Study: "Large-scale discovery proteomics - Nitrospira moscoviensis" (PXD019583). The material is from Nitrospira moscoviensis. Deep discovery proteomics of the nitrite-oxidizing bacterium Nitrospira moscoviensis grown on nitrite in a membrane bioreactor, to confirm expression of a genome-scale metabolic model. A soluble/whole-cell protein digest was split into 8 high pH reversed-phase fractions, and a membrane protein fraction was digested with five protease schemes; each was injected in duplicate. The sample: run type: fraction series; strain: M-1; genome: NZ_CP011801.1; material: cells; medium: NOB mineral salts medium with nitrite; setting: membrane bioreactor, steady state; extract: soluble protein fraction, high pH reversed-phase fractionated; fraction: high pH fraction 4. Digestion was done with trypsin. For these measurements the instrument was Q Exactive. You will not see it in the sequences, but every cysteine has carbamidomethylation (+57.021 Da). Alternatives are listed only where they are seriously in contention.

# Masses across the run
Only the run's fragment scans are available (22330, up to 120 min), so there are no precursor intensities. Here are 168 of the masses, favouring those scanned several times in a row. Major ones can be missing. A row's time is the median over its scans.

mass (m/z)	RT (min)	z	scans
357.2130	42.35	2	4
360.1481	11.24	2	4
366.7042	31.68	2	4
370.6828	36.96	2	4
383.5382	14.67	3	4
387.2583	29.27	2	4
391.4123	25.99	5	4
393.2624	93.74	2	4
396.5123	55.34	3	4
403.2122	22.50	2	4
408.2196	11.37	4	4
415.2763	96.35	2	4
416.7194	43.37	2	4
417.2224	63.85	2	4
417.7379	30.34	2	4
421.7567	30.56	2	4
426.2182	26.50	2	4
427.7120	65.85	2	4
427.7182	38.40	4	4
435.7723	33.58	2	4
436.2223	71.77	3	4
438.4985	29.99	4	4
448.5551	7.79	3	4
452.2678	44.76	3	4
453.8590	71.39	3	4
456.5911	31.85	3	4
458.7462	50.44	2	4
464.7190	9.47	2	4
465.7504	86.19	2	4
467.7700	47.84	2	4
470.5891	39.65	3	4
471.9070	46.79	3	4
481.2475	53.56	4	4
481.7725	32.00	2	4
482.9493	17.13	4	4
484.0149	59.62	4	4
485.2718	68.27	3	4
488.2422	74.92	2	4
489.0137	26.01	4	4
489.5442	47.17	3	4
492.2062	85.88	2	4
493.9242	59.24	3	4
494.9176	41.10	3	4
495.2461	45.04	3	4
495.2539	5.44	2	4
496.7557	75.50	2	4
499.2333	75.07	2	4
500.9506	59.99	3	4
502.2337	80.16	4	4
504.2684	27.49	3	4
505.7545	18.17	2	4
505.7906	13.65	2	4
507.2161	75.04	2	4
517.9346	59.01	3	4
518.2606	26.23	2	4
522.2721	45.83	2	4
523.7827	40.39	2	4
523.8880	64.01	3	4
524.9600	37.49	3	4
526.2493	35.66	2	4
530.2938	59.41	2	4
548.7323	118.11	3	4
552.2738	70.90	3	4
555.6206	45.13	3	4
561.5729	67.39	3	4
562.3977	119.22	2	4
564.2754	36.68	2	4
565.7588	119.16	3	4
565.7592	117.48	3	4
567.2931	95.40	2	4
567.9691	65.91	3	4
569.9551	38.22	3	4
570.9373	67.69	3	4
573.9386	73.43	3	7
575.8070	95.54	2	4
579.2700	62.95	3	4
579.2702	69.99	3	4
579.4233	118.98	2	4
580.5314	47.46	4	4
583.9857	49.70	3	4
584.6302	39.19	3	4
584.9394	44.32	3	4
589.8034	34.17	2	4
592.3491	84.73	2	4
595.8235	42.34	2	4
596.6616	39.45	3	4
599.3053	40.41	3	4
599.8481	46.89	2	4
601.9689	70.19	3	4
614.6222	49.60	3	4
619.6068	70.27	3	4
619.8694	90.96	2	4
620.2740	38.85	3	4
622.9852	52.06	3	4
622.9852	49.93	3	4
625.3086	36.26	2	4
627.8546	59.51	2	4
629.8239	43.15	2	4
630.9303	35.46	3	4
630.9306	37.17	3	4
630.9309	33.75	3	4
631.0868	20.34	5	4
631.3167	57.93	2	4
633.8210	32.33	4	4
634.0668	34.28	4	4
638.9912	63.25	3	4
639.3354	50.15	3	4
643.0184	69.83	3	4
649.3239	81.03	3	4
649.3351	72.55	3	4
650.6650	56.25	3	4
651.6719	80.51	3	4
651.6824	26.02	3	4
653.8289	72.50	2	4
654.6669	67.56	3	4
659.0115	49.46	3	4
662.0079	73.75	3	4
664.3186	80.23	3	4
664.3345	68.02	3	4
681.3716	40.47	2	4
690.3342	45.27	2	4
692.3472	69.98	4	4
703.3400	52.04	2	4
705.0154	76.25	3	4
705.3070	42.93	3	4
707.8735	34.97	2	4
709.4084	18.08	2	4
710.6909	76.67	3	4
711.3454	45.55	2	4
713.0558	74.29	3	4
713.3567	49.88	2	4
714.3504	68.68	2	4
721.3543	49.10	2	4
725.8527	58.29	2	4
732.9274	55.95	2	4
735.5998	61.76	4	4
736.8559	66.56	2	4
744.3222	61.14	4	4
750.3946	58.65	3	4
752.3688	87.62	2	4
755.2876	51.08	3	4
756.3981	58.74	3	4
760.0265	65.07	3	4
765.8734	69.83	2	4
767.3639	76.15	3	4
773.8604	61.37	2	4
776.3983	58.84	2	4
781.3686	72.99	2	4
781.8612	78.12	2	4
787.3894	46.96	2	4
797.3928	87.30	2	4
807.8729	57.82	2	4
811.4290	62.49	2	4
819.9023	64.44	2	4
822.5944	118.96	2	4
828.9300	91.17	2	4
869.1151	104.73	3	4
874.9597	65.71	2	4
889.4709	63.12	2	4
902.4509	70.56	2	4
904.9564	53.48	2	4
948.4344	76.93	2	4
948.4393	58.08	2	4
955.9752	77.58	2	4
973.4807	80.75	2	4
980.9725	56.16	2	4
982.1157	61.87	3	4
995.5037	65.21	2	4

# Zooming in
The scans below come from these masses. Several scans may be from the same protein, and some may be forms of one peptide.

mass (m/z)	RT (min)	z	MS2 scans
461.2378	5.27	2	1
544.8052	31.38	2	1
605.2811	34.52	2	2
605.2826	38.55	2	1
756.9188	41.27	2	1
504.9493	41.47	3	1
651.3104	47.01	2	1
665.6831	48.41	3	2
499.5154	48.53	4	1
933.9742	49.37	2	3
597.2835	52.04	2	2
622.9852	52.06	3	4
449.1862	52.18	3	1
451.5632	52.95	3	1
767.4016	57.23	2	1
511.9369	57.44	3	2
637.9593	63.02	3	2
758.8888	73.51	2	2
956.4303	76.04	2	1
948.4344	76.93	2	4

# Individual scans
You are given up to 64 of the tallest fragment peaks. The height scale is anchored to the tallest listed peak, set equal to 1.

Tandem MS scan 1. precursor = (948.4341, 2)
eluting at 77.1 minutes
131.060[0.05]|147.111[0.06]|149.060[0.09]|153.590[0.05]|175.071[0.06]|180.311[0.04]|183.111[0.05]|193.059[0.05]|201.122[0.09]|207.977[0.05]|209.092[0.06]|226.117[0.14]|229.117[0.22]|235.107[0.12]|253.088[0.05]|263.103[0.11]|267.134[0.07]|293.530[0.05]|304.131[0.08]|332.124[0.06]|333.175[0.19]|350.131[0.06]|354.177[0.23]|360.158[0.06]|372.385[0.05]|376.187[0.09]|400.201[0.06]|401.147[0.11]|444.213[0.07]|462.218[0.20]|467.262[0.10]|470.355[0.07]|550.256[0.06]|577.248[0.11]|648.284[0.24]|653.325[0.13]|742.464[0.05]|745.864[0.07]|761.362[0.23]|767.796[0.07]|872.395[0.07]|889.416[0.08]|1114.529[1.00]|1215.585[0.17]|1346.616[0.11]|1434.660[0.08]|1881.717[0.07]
Assignments: y1 at 147.111, internal-SS at 175.071, a2 at 201.122, internal-PQ at 226.117, b2 at 229.117, internal-FS at 235.107, internal-DF at 263.103, internal-DFS-H2O at 332.124, y3 at 333.175, internal-DFS at 350.131, internal-PQQ at 354.177, b3 at 376.187, y4-H2O at 444.213, y4 at 462.218, internal-PQQL at 467.262, b5 at 550.256, y5 at 577.248, y6 at 648.284, internal-PQQLAD at 653.325, y7 at 761.362, y8-NH3 at 872.395, y8 at 889.416, y10 at 1114.529, y11 at 1215.585, y12 at 1346.616, b13 at 1434.660
Match: LDFSSMTPQQLADEGEK, probability 99%
From: Putative dihem cytochrome c (NITMOv2_3642, A0A0K2GGR8)

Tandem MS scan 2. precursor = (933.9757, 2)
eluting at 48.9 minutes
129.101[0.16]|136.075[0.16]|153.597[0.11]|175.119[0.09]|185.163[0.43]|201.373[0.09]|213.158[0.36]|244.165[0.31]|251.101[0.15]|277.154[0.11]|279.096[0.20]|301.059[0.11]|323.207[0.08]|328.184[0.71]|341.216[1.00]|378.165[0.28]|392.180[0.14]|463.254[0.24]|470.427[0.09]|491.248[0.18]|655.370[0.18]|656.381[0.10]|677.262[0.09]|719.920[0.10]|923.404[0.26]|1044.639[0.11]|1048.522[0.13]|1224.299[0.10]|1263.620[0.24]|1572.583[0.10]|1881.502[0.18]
Assignments: y1-H2O at 129.101, imm. Y at 136.075, a2 at 185.163, b2 at 213.158, y2 at 244.165, internal-DY-CO at 251.101, internal-YL at 277.154, internal-DY at 279.096, y3-H2O at 323.207, b3 at 328.184, y3 at 341.216, internal-VDY at 378.165, internal-DYL at 392.180, a4 at 463.254, b4 at 491.248, y6 at 655.370, y9 at 1048.522, y11 at 1263.620
Match: IVDYLSQTYEGKEPPK, probability 99%
From: Putative dihem cytochrome c (NITMOv2_3642, A0A0K2GGR8)

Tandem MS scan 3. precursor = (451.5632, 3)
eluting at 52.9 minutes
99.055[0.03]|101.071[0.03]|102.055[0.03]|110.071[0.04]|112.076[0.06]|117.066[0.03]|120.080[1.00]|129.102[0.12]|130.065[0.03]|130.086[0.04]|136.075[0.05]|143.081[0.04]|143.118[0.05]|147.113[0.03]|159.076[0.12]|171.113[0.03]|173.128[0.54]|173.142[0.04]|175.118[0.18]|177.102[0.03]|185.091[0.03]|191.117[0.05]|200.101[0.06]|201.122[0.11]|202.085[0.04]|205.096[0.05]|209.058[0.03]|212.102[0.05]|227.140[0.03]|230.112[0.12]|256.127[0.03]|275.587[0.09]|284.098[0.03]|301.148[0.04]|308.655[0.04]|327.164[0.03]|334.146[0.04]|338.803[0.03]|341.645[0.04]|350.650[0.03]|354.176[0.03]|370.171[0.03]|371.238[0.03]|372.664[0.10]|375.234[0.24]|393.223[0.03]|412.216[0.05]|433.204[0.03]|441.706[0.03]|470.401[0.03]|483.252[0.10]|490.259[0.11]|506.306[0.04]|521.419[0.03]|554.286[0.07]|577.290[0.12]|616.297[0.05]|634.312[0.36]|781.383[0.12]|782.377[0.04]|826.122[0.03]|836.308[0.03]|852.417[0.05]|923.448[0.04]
Assignments: imm. F at 120.080, internal-AA at 143.081, internal-TG at 159.076, a2 at 173.128, y1 at 175.118, internal-FG-CO at 177.102, internal-GAA at 200.101, b2 at 201.122, internal-FG at 205.096, internal-TGA-H2O at 212.102, internal-TGA at 230.112, internal-TGAA at 301.148, y6-H2O(2+) at 308.655, y3 at 375.234, b5-H2O at 412.216, b6-H2O at 483.252, y4 at 490.259, b7-H2O at 554.286, y5 at 577.290, y6-H2O at 616.297, y6 at 634.312, y7 at 781.383, y8 at 852.417, y9 at 923.448
Match: SLTGAAAFGSDSLR, probability 99%
From: Uncharacterized protein (NITMOv2_3924, A0A0K2GHH2)

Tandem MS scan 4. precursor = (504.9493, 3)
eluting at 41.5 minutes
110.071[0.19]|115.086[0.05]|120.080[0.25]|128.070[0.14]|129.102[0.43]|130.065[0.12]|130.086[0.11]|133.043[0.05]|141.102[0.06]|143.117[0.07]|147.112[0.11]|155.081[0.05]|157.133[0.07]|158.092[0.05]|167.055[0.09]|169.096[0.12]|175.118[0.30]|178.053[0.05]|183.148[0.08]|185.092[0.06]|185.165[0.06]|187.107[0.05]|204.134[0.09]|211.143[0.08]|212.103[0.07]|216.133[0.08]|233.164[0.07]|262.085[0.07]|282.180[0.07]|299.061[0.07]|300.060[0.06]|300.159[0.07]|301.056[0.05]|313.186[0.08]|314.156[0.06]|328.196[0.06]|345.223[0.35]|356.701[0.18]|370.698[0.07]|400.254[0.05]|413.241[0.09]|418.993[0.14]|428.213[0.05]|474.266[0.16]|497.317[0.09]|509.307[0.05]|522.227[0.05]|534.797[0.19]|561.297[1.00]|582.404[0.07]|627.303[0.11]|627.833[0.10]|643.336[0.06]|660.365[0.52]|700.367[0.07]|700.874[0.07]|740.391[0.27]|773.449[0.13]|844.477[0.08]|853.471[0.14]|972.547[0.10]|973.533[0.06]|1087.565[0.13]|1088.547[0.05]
Assignments: y1-NH3 at 158.092, internal-VS-H2O at 169.096, y1 at 175.118, a2 at 183.148, internal-PS at 185.092, internal-VS at 187.107, b2 at 211.143, internal-SK at 216.133, internal-PSK at 313.186, y3-NH3 at 328.196, y3 at 345.223, b8(2+) at 370.698, internal-PSKD at 428.213, y4 at 474.266, y5 at 561.297, y6-NH3 at 643.336, y6 at 660.365, b8 at 740.391, y7 at 773.449, y8 at 844.477, b9 at 853.471, y10 at 972.547, y11 at 1087.565
Match: IPSKDGAALVSEGIR, probability 99%
From: DUF5667 domain-containing protein (NITMOv2_1023, A0A0K2G948)

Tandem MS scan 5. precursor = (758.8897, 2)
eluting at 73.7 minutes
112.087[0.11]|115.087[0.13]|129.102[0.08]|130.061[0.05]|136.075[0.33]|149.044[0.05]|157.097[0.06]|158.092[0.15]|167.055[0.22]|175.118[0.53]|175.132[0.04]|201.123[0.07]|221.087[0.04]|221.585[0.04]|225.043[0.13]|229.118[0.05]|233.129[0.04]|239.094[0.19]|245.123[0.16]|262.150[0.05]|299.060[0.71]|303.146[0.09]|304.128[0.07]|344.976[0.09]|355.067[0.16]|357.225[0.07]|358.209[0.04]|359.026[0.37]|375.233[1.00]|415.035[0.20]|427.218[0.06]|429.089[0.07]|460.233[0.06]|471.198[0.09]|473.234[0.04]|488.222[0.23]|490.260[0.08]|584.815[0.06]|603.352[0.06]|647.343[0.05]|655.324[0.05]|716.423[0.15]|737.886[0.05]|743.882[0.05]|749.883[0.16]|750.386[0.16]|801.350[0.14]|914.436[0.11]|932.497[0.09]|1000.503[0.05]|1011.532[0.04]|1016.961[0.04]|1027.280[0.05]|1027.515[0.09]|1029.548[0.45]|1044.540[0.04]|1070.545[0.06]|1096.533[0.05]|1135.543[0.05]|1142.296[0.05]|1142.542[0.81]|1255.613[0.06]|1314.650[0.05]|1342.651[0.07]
Assignments: imm. R-NH3 at 112.087, imm. Y at 136.075, y1-NH3 at 158.092, y1 at 175.118, internal-LS at 201.123, internal-LD at 229.118, y2-NH3 at 245.123, y2 at 262.150, a3 at 304.128, y3-H2O at 357.225, y3-NH3 at 358.209, y3 at 375.233, internal-PSEL at 427.218, b4-NH3 at 471.198, y4-NH3 at 473.234, b4 at 488.222, y4 at 490.260, y10-NH3(2+) at 584.815, y5 at 603.352, internal-PSELLD at 655.324, y6 at 716.423, p-H2O(2+) at 749.883, p-NH3(2+) at 750.386, b7 at 801.350, b8 at 914.436, y8 at 932.497, y9-H2O at 1011.532, b9 at 1027.515, y9 at 1029.548, b10 at 1142.542, b11 at 1255.613, b12 at 1342.651
Match: (pyro)-QGYRPSELLDLSR, probability 99%
From: DUF5667 domain-containing protein (NITMOv2_1023, A0A0K2G948)

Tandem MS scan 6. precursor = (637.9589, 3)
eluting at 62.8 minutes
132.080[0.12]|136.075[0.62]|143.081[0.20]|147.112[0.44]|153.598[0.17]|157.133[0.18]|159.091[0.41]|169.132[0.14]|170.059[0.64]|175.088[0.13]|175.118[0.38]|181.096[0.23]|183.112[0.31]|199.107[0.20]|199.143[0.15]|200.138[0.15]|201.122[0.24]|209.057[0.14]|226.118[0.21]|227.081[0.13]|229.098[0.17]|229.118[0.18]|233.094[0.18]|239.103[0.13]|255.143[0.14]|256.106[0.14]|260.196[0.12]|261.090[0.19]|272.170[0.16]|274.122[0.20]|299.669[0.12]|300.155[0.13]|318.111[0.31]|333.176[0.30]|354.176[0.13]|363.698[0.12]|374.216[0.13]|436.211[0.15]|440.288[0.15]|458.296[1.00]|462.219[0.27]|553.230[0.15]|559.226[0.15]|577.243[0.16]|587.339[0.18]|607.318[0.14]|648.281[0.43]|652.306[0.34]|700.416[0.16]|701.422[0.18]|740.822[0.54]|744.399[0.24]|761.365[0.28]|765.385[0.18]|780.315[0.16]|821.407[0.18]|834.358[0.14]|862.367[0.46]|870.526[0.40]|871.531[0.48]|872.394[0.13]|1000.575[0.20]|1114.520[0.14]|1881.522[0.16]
Relative to scan 1, this peptide measures about 16.00 Da heavier. Recurring here: that scan's b2, y1, y3, y4, y5, y6, y7 and y10.
Assignments: y1 at 147.112, a2 at 201.122, b2 at 229.118, y3 at 333.176, y8-H2O(2+) at 436.211, y4 at 462.219, y5-H2O at 559.226, y5 at 577.243, y6 at 648.281, y7 at 761.365, b7-H2O at 780.315, y8-NH3 at 872.394, y10 at 1114.520
Match: LDFSSM(ox)TPQQLADEGEK, probability 99%
From: Putative dihem cytochrome c (NITMOv2_3642, A0A0K2GGR8)
Another precursor seems to contribute: AAMEGLLEPTLK/2 at m/z 636.84, with b2 at 143.081, y2 at 260.196, b3 at 274.122, y4 at 458.296, y5 at 587.339, y8 at 870.526

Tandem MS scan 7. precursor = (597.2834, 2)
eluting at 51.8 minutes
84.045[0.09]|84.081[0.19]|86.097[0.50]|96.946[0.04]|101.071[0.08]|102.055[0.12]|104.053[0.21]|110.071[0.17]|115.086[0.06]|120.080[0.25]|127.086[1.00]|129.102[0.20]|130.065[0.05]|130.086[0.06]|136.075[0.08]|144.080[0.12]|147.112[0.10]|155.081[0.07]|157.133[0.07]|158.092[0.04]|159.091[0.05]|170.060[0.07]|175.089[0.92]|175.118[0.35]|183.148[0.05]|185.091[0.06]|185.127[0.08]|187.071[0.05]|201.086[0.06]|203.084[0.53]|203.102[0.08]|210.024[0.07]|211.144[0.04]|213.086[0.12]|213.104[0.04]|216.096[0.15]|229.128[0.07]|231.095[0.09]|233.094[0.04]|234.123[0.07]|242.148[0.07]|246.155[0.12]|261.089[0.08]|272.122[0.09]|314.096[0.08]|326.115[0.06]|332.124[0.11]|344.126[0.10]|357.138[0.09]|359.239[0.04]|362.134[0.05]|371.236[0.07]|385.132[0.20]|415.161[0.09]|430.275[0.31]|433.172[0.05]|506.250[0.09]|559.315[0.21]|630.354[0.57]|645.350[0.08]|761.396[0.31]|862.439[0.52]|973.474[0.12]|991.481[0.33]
Assignments: imm. E-H2O at 84.045, imm. L/I at 86.097, imm. E at 102.055, imm. M at 104.053, internal-AL-CO at 157.133, y1-NH3 at 158.092, a2 at 175.089, y1 at 175.118, internal-AL at 185.127, internal-AE at 201.086, b2 at 203.084, internal-ET-CO at 203.102, internal-ET-H2O at 213.086, y2-NH3 at 229.128, internal-ET at 231.095, internal-TM at 233.094, y2 at 246.155, internal-ME at 261.089, internal-AEA at 272.122, b3 at 332.124, internal-MET-H2O at 344.126, y3 at 359.239, internal-MET at 362.134, b4-H2O at 415.161, y4 at 430.275, b4 at 433.172, y5 at 559.315, y6 at 630.354, y7 at 761.396, y8 at 862.439, y9-H2O at 973.474, y9 at 991.481
Match: AMETMAEALAR, probability 99%
From: DUF5667 domain-containing protein (NITMOv2_1023, A0A0K2G948)

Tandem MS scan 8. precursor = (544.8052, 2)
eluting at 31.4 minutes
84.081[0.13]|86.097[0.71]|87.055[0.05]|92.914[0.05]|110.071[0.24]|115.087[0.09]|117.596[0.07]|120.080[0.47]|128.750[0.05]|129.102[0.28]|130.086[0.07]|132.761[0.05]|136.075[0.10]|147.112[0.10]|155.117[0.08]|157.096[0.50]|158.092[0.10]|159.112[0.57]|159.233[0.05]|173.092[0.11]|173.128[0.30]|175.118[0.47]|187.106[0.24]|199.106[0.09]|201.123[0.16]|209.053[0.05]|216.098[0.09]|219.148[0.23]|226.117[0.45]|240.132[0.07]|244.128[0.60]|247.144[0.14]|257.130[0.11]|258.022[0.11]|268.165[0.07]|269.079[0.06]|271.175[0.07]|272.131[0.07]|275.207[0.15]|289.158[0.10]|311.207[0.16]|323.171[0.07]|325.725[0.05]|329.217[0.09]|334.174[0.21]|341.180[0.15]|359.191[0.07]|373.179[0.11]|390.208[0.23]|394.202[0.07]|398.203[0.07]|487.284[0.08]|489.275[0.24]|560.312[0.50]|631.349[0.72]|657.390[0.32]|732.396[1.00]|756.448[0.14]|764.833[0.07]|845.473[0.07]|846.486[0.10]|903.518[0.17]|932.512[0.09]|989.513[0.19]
Assignments: imm. L/I at 86.097, imm. N at 87.055, a2 at 129.102, b2 at 157.096, y1-NH3 at 158.092, internal-TA at 173.092, internal-SL-CO at 173.128, y1 at 175.118, internal-SL at 201.123, internal-TN at 216.098, b3-H2O at 226.117, b3 at 244.128, y2-NH3 at 272.131, y2 at 289.158, internal-GSLT at 359.191, y3-NH3 at 373.179, y3 at 390.208, y4 at 489.275, y5 at 560.312, y6 at 631.349, y7 at 732.396, y8 at 845.473, y9 at 932.512
Match: VGSLTAAVTNR, probability 99%
From: Putative Fe-S oxidoreductase (NITMOv2_4340, A0A0K2GIF4)

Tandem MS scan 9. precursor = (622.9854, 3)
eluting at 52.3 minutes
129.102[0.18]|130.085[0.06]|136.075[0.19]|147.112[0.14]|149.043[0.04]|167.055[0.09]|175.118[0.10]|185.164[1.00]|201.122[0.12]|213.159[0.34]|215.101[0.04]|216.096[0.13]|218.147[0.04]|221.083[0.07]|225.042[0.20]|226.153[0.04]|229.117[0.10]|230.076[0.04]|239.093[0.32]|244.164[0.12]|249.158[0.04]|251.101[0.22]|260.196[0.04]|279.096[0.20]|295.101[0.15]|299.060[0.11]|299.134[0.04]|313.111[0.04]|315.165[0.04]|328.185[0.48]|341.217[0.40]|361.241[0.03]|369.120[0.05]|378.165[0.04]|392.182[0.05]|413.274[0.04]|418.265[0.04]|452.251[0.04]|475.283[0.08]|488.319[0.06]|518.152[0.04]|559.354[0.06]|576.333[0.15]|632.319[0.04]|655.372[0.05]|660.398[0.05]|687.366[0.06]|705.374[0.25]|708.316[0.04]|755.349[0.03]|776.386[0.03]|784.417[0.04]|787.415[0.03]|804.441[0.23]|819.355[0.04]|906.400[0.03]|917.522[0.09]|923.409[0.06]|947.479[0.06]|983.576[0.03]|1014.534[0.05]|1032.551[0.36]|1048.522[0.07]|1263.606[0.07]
The same neutral mass as scan 2, at another charge, but 3 min later. Shared peaks include that scan's b2, b3, y2, y3, y6, y9 and y11.
Assignments: y1-H2O at 129.102, y1-NH3 at 130.085, imm. Y at 136.075, y1 at 147.112, a2 at 185.164, internal-LS at 201.122, b2 at 213.159, internal-VD at 215.101, internal-SQ at 216.096, y2-H2O at 226.153, y2 at 244.164, internal-DY-CO at 251.101, internal-DY at 279.096, internal-EGK at 315.165, b3 at 328.185, y3 at 341.217, internal-VDY at 378.165, internal-DYL at 392.182, y4-H2O at 452.251, y6 at 655.372, b13-NH3(2+) at 755.349, y7 at 784.417, y8 at 947.479, y9 at 1048.522, y11 at 1263.606
Match: IVDYLSQTYEGKEPPK, probability 99%
From: Putative dihem cytochrome c (NITMOv2_3642, A0A0K2GGR8)

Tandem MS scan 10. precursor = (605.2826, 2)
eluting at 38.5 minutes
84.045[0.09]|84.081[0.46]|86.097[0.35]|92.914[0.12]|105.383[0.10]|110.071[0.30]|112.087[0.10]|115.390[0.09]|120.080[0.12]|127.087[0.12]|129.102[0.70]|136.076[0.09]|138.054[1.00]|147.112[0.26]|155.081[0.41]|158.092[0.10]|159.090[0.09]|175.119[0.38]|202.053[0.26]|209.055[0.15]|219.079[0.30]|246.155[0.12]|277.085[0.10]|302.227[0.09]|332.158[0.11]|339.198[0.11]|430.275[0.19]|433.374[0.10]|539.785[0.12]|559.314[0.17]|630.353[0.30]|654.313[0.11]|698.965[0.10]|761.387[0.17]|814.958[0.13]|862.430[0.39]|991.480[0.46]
Compared with scan 7, the neutral mass is about 16.00 Da heavier. Recurring here: scan 7's y1, y2, y4, y5, y6, y7, y8 and y9. Shifted by that mass: that scan's b2 to 219.079.
Assignments: imm. E-H2O at 84.045, imm. L/I at 86.097, imm. R-NH3 at 112.087, b2-CH4SO at 155.081, y1-NH3 at 158.092, y1 at 175.119, b2 at 219.079, y2 at 246.155, y4 at 430.275, y5 at 559.314, y6 at 630.353, y7 at 761.387, y8 at 862.430, y9 at 991.480
Match: AM(ox)ETMAEALAR, probability 99%
From: DUF5667 domain-containing protein (NITMOv2_1023, A0A0K2G948)

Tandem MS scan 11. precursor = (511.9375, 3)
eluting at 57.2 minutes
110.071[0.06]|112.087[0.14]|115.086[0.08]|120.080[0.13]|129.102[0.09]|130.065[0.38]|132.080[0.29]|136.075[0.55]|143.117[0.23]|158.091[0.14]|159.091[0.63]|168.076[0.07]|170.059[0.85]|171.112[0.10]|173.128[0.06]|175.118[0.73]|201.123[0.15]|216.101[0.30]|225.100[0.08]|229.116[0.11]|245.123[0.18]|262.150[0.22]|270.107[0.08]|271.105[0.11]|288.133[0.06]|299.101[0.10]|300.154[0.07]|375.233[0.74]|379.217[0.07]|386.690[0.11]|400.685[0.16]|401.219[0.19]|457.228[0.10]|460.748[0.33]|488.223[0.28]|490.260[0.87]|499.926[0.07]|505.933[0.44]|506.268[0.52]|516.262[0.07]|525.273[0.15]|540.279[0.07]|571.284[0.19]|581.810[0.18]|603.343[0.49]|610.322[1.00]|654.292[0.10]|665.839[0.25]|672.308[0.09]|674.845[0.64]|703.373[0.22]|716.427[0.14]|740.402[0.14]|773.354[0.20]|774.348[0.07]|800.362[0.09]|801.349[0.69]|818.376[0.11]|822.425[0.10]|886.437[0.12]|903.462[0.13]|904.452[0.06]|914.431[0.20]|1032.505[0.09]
Against scan 5, the neutral mass is about 17.03 Da heavier. Recurring here: that scan's y1, y2, y3, y4, y5 and y6. Shifted by that mass: scan 5's b7 to 818.376.
Assignments: imm. R-NH3 at 112.087, imm. Y at 136.075, a2 at 158.091, b2-H2O at 168.076, internal-LS-CO at 173.128, y1 at 175.118, internal-LS at 201.123, internal-LD at 229.116, y2-NH3 at 245.123, y2 at 262.150, y3 at 375.233, b7-H2O(2+) at 400.685, b8-H2O(2+) at 457.228, b4-NH3 at 488.223, y4 at 490.260, p-H2O(3+) at 505.933, p-H2O(3+) isotope at 506.268, b10-H2O(2+) at 571.284, y5 at 603.343, b6-NH3 at 672.308, y12(2+) at 703.373, y6 at 716.427, b7-H2O at 800.362, b7-NH3 at 801.349, b7 at 818.376, b8-NH3 at 914.431
Match: QGYRPSELLDLSR, probability 99%
From: DUF5667 domain-containing protein (NITMOv2_1023, A0A0K2G948)

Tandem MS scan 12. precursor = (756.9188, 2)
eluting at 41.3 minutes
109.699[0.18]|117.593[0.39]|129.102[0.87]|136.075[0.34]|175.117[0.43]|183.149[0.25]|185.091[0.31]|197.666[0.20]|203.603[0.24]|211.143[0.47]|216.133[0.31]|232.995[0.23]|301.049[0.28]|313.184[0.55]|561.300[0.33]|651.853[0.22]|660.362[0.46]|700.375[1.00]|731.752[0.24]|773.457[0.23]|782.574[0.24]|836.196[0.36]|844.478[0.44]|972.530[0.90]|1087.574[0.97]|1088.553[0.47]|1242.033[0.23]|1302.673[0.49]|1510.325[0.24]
Same neutral mass as scan 4, at another charge and at about the same time. Shared peaks include scan 4's b2, y1, y5, y6, y7, y8, y10 and y11.
Assignments: y1 at 175.117, a2 at 183.149, internal-PS at 185.091, b2 at 211.143, internal-SK at 216.133, internal-PSK at 313.184, y5 at 561.300, y13(2+) at 651.853, y6 at 660.362, y14(2+) at 700.375, y7 at 773.457, y8 at 844.478, y10 at 972.530, y11 at 1087.574, y13 at 1302.673
Match: IPSKDGAALVSEGIR, probability 99%
From: DUF5667 domain-containing protein (NITMOv2_1023, A0A0K2G948)

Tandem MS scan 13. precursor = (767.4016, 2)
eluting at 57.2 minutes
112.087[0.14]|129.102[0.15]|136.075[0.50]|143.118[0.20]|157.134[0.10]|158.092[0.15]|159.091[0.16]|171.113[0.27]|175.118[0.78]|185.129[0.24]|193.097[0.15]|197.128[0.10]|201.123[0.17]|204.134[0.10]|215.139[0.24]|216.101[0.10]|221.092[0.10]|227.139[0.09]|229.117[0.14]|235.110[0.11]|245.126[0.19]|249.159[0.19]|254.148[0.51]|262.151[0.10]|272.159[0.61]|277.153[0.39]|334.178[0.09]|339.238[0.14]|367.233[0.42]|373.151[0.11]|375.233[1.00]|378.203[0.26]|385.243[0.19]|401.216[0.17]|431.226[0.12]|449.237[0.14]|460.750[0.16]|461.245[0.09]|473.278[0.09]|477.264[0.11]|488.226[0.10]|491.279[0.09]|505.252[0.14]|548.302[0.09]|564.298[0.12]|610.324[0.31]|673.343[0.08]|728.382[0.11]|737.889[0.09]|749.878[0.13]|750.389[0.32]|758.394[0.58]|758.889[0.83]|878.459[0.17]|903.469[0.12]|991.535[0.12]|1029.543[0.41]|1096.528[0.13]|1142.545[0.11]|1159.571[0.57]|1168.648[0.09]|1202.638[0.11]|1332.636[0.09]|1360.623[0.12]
Same neutral mass as scan 11, in a different charge state and at about the same time. Recurring here: scan 11's y1, y2 and y3.
Assignments: imm. R-NH3 at 112.087, imm. Y at 136.075, a2 at 158.092, y1 at 175.118, y2-NH3 at 245.126, y2 at 262.151, y3 at 375.233, b4-NH3 at 488.226, b4 at 505.252, p-H2O(2+) at 758.394, p-NH3(2+) at 758.889, y9 at 1029.543, b10-NH3 at 1142.545, b10 at 1159.571, y10-NH3 at 1168.648
Match: QGYRPSELLDLSR, probability 90%
From: DUF5667 domain-containing protein (NITMOv2_1023, A0A0K2G948)

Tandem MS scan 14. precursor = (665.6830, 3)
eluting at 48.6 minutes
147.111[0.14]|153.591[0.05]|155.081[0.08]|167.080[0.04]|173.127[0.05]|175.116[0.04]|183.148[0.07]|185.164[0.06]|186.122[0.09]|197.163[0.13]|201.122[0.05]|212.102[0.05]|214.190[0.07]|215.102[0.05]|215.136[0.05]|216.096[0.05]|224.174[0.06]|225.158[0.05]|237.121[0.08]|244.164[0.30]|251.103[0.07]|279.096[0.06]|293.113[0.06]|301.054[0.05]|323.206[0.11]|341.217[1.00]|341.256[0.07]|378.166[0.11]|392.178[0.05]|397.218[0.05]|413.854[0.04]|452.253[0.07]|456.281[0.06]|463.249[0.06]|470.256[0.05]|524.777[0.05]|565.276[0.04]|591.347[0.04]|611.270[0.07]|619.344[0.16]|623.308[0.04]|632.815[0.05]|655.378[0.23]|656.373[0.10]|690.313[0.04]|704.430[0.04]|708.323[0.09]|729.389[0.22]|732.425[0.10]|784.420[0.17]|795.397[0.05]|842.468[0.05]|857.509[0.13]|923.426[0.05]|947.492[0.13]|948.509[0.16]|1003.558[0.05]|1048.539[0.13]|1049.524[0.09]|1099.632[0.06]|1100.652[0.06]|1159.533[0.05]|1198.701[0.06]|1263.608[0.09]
Relative to scan 2, this peptide measures about 128.09 Da heavier. Recurring here: scan 2's y2, y3, y6, y9 and y11. Moved by the same mass: that scan's b2 to 341.256 (b3 here), b3 to 456.281 (b4 here), b4 to 619.344 (b5 here).
Assignments: y1 at 147.111, internal-LS-CO at 173.127, internal-GK at 186.122, internal-LS at 201.122, a2 at 214.190, internal-VD at 215.102, internal-SQ at 216.096, b2-H2O at 224.174, b2-NH3 at 225.158, y2 at 244.164, internal-DY-CO at 251.103, internal-DY at 279.096, internal-YE at 293.113, y3-H2O at 323.206, y3 at 341.217, b3 at 341.256, internal-VDY at 378.166, internal-DYL at 392.178, y4-H2O at 452.253, b4 at 456.281, y4 at 470.256, b9(2+) at 524.777, a5 at 591.347, b5 at 619.344, y11-H2O(2+) at 623.308, y6 at 655.378, a6 at 704.430, b6 at 732.425, y7 at 784.420, y8 at 947.492, y9 at 1048.539, y11 at 1263.608
Match: KIVDYLSQTYEGKEPPK, probability 99%
From: Putative dihem cytochrome c (NITMOv2_3642, A0A0K2GGR8)

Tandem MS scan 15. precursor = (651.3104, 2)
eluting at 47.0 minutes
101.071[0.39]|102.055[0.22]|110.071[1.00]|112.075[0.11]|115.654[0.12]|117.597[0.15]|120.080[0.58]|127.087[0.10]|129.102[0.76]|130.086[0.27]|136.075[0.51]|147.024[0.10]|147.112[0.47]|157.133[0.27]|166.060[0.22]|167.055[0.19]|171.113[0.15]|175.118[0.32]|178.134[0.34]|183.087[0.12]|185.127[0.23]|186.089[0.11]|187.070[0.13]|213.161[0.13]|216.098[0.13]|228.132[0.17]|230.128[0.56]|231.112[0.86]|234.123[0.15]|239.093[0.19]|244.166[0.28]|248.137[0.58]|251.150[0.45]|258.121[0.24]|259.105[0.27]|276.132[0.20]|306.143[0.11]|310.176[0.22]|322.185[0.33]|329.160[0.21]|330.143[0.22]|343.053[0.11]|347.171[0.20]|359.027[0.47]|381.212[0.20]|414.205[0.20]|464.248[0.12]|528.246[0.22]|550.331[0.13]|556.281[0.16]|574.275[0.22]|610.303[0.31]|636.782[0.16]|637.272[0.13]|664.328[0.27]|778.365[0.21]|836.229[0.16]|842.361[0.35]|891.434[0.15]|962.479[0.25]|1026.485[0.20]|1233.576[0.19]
Assignments: a1 at 101.071, imm. E at 102.055, imm. F at 120.080, y1-H2O at 129.102, y1-NH3 at 130.086, imm. Y at 136.075, y1 at 147.112, a2 at 248.137, b2-H2O at 258.121, b2-NH3 at 259.105, b2 at 276.132, y2 at 310.176, b3-H2O at 329.160, b3-NH3 at 330.143, b3 at 347.171, y3 at 381.212, y4-CH4SO at 464.248, y4 at 528.246, b5-H2O at 556.281, y6-CH4SO at 664.328, y7-CH4SO at 778.365, y7 at 842.361, y9 at 1026.485
Match: QFALNAEM(ox)AYK, probability 99%
From: Outer membrane protein beta-barrel domain-containing protein (NITMOv2_0306, A0A0K2G798)

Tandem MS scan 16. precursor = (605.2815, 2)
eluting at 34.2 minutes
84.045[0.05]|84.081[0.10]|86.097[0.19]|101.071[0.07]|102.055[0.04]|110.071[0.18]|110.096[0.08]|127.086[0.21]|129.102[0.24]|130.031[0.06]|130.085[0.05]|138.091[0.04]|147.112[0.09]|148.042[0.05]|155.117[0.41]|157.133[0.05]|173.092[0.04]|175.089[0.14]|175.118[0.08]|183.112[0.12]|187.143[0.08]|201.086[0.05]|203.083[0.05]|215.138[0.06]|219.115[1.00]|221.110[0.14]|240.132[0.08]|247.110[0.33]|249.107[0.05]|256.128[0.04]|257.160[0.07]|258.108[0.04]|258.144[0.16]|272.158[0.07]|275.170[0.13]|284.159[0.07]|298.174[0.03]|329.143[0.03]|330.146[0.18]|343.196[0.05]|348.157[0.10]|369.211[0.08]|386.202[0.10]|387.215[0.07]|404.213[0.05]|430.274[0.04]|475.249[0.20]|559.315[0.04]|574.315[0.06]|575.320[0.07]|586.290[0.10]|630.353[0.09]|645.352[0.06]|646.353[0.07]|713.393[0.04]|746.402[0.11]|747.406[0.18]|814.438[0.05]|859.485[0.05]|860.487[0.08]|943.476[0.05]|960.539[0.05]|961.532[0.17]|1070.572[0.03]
Same precursor as scan 10, but 4 min earlier. A modification may sit on another residue here, which would move the fragments between the two sites. Recurring here: scan 10's y1, y4, y5 and y6.
Assignments: imm. E-H2O at 84.045, imm. L/I at 86.097, imm. E at 102.055, a2 at 175.089, y1 at 175.118, b2 at 203.083, y4 at 430.274, y5 at 559.315, y6 at 630.353, y7-CH4SO at 713.393, y8-CH4SO at 814.438, y9-CH4SO at 943.476
Match: AMETM(ox)AEALAR, probability 90%
From: DUF5667 domain-containing protein (NITMOv2_1023, A0A0K2G948)
Another precursor seems to contribute: M(ox)VTITAVAEQK/2 at m/z 603.82, with y1 at 147.112, b2 at 247.110, y2 at 275.170, b3 at 348.157, y3 at 404.213, y4 at 475.249, y5 at 574.315, y6 at 645.352, y7 at 746.402, y8 at 859.485

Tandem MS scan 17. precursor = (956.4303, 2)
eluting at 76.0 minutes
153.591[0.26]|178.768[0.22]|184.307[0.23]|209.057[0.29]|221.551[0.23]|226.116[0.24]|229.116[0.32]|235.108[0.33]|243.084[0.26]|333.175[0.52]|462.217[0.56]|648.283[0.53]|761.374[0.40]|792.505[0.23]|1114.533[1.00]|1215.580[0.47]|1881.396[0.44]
Same neutral mass as scan 6, in a different charge state, but 13 min later. Recurring here: that scan's b2, y3, y4, y6, y7 and y10.
Assignments: internal-PQ at 226.116, b2 at 229.116, internal-FS at 235.108, y3 at 333.175, y4 at 462.217, y6 at 648.283, y7 at 761.374, y10 at 1114.533, y11 at 1215.580
Match: LDFSSM(ox)TPQQLADEGEK, probability 90%
From: Putative dihem cytochrome c (NITMOv2_3642, A0A0K2GGR8)

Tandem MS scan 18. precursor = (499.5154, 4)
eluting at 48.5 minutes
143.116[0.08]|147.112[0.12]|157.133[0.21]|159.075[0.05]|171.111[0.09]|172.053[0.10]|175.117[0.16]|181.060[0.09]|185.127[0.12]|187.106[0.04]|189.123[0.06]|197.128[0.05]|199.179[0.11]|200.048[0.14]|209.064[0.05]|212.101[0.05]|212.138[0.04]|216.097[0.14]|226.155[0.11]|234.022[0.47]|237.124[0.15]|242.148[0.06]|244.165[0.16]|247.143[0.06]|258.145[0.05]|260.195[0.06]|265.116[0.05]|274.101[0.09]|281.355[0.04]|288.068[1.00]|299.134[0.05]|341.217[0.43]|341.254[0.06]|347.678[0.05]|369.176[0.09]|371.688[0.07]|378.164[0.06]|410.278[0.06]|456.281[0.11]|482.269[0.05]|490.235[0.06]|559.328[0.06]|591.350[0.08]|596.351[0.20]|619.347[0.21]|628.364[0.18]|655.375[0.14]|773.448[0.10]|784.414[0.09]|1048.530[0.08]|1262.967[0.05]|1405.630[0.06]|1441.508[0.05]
Same neutral mass as scan 14, at another charge and at about the same time. The peaks in common include scan 14's b4, b5, y1, y2, y3, y6, y7 and y9.
Assignments: y1 at 147.112, y3(2+) at 171.111, y2-H2O at 226.155, y2 at 244.165, y3 at 341.217, b3 at 341.254, internal-VDY at 378.164, b4 at 456.281, a5 at 591.350, b5 at 619.347, y6 at 655.375, y7 at 784.414, y9 at 1048.530
Match: KIVDYLSQTYEGKEPPK, probability 99%
From: Putative dihem cytochrome c (NITMOv2_3642, A0A0K2GGR8)

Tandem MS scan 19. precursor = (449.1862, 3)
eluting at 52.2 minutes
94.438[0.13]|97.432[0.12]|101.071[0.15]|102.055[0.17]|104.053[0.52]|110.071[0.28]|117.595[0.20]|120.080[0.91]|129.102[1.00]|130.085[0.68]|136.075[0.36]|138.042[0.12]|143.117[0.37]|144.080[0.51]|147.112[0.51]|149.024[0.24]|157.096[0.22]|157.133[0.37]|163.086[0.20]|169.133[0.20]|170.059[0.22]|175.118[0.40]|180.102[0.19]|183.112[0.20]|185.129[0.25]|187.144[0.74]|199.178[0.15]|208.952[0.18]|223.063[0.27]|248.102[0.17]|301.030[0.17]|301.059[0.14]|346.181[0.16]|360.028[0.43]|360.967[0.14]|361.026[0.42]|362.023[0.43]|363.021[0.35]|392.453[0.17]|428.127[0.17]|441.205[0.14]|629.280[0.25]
Assignments: -
Match: no reliable match

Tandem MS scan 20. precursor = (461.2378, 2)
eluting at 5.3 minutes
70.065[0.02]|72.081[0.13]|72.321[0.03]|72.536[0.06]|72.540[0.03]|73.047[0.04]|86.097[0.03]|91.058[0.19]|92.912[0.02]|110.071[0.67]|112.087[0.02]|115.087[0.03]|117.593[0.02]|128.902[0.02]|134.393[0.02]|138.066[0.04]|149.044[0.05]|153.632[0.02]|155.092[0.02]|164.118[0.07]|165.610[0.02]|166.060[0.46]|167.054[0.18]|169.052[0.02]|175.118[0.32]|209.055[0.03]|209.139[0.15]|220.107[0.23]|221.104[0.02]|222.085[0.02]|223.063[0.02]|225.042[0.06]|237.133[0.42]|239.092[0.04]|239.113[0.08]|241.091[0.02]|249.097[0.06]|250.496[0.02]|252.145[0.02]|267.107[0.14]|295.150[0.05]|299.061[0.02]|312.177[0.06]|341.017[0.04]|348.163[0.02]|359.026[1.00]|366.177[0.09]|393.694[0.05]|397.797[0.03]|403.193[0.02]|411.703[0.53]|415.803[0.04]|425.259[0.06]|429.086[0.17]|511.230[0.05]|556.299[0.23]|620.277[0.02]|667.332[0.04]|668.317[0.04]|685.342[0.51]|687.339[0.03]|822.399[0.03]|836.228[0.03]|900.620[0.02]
Assignments: imm. V at 72.081, imm. L/I at 86.097, imm. H at 110.071, imm. R-NH3 at 112.087, y1 at 175.118, a2 at 209.139, b2 at 237.133, internal-HE-CO at 239.113, internal-HE-H2O at 249.097, internal-HE at 267.107, y2-NH3 at 295.150, y2 at 312.177, b3-H2O at 348.163, b3 at 366.177, y6-NH3(2+) at 403.193, y6(2+) at 411.703, y3 at 425.259, internal-HEML at 511.230, y4 at 556.299, y5-H2O at 667.332, y5-NH3 at 668.317, y5 at 685.342, y6 at 822.399
Match: VHEMLHR, probability 99%
From: Nitrogen regulatory protein P-II (NITMOv2_3722, A0A0K2GGY9)

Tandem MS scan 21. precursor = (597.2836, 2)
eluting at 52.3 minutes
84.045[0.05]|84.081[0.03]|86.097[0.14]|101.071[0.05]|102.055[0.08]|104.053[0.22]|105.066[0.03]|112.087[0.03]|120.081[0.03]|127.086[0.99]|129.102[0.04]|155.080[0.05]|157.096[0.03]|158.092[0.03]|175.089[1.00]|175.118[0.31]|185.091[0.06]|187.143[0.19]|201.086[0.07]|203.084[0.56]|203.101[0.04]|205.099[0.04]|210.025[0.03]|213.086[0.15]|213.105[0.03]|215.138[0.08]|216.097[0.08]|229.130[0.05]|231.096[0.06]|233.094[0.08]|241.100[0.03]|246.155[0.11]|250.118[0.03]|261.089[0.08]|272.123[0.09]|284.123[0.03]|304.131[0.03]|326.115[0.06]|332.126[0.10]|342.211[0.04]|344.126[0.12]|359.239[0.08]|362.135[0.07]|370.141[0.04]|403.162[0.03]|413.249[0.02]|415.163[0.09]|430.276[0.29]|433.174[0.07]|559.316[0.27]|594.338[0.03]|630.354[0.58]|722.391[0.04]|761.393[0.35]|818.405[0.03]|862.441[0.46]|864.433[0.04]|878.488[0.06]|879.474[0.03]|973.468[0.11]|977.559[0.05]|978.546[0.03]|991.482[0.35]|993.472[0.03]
The same precursor as scan 7 and at about the same time. Recurring here: scan 7's y2, y3, y4, y5, y6, y7, y8 and y9.
Assignments: imm. E-H2O at 84.045, imm. L/I at 86.097, imm. E at 102.055, imm. M at 104.053, imm. R-NH3 at 112.087, y1-NH3 at 158.092, a2 at 175.089, y1 at 175.118, internal-AE at 201.086, b2 at 203.084, internal-ET-CO at 203.101, internal-TM-CO at 205.099, internal-ET-H2O at 213.086, y2-NH3 at 229.130, internal-ET at 231.096, internal-TM at 233.094, y2 at 246.155, internal-ME at 261.089, internal-AEA at 272.123, a3 at 304.131, b3 at 332.126, y3-NH3 at 342.211, internal-MET-H2O at 344.126, y3 at 359.239, internal-MET at 362.135, internal-MAEA at 403.162, y4-NH3 at 413.249, b4-H2O at 415.163, y4 at 430.276, b4 at 433.174, y5 at 559.316, y6 at 630.354, y7 at 761.393, y8 at 862.441, y9-H2O at 973.468, y9 at 991.482
Match: AMETMAEALAR, probability 99%
From: DUF5667 domain-containing protein (NITMOv2_1023, A0A0K2G948)

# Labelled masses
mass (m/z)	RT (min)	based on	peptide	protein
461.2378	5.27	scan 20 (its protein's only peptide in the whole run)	VHEMLHR	Nitrogen regulatory protein P-II (A0A0K2GGY9) (rests on one peptide)
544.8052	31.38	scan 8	VGSLTAAVTNR	Putative Fe-S oxidoreductase (A0A0K2GIF4)
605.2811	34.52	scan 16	AMETM(ox)AEALAR	DUF5667 domain-containing protein (A0A0K2G948)
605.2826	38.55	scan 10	AM(ox)ETMAEALAR	DUF5667 domain-containing protein (A0A0K2G948)
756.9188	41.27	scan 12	IPSKDGAALVSEGIR	DUF5667 domain-containing protein (A0A0K2G948)
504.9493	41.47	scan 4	IPSKDGAALVSEGIR	DUF5667 domain-containing protein (A0A0K2G948)
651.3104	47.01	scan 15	QFALNAEM(ox)AYK	Outer membrane protein beta-barrel domain-containing protein (A0A0K2G798)
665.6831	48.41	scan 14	KIVDYLSQTYEGKEPPK	Putative dihem cytochrome c (A0A0K2GGR8)
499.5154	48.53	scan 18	KIVDYLSQTYEGKEPPK	Putative dihem cytochrome c (A0A0K2GGR8)
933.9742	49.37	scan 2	IVDYLSQTYEGKEPPK	Putative dihem cytochrome c (A0A0K2GGR8)
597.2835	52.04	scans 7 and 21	AMETMAEALAR	DUF5667 domain-containing protein (A0A0K2G948)
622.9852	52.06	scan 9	IVDYLSQTYEGKEPPK	Putative dihem cytochrome c (A0A0K2GGR8)
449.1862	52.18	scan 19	unknown	-
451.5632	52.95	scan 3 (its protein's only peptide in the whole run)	SLTGAAAFGSDSLR	Uncharacterized protein (A0A0K2GHH2) (rests on one peptide)
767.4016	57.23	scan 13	QGYRPSELLDLSR	DUF5667 domain-containing protein (A0A0K2G948)
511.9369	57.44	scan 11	QGYRPSELLDLSR	DUF5667 domain-containing protein (A0A0K2G948)
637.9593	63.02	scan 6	LDFSSM(ox)TPQQLADEGEK	Putative dihem cytochrome c (A0A0K2GGR8)
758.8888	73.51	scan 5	(pyro)-QGYRPSELLDLSR	DUF5667 domain-containing protein (A0A0K2G948)
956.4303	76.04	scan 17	LDFSSM(ox)TPQQLADEGEK	Putative dihem cytochrome c (A0A0K2GGR8)
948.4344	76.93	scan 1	LDFSSMTPQQLADEGEK	Putative dihem cytochrome c (A0A0K2GGR8)

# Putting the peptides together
- Scans 1, 2, 6, 9, 14, 17 and 18: 3 peptides of Putative dihem cytochrome c (NITMOv2_3642, A0A0K2GGR8). These scans cover residues 130-146 and 419-435 of its 437 residues.
- Scans 4, 5, 7, 10, 11, 12, 13, 16 and 21: 3 peptides of DUF5667 domain-containing protein (NITMOv2_1023, A0A0K2G948). These scans cover residues 122-132 and 173-200 of its 298 residues.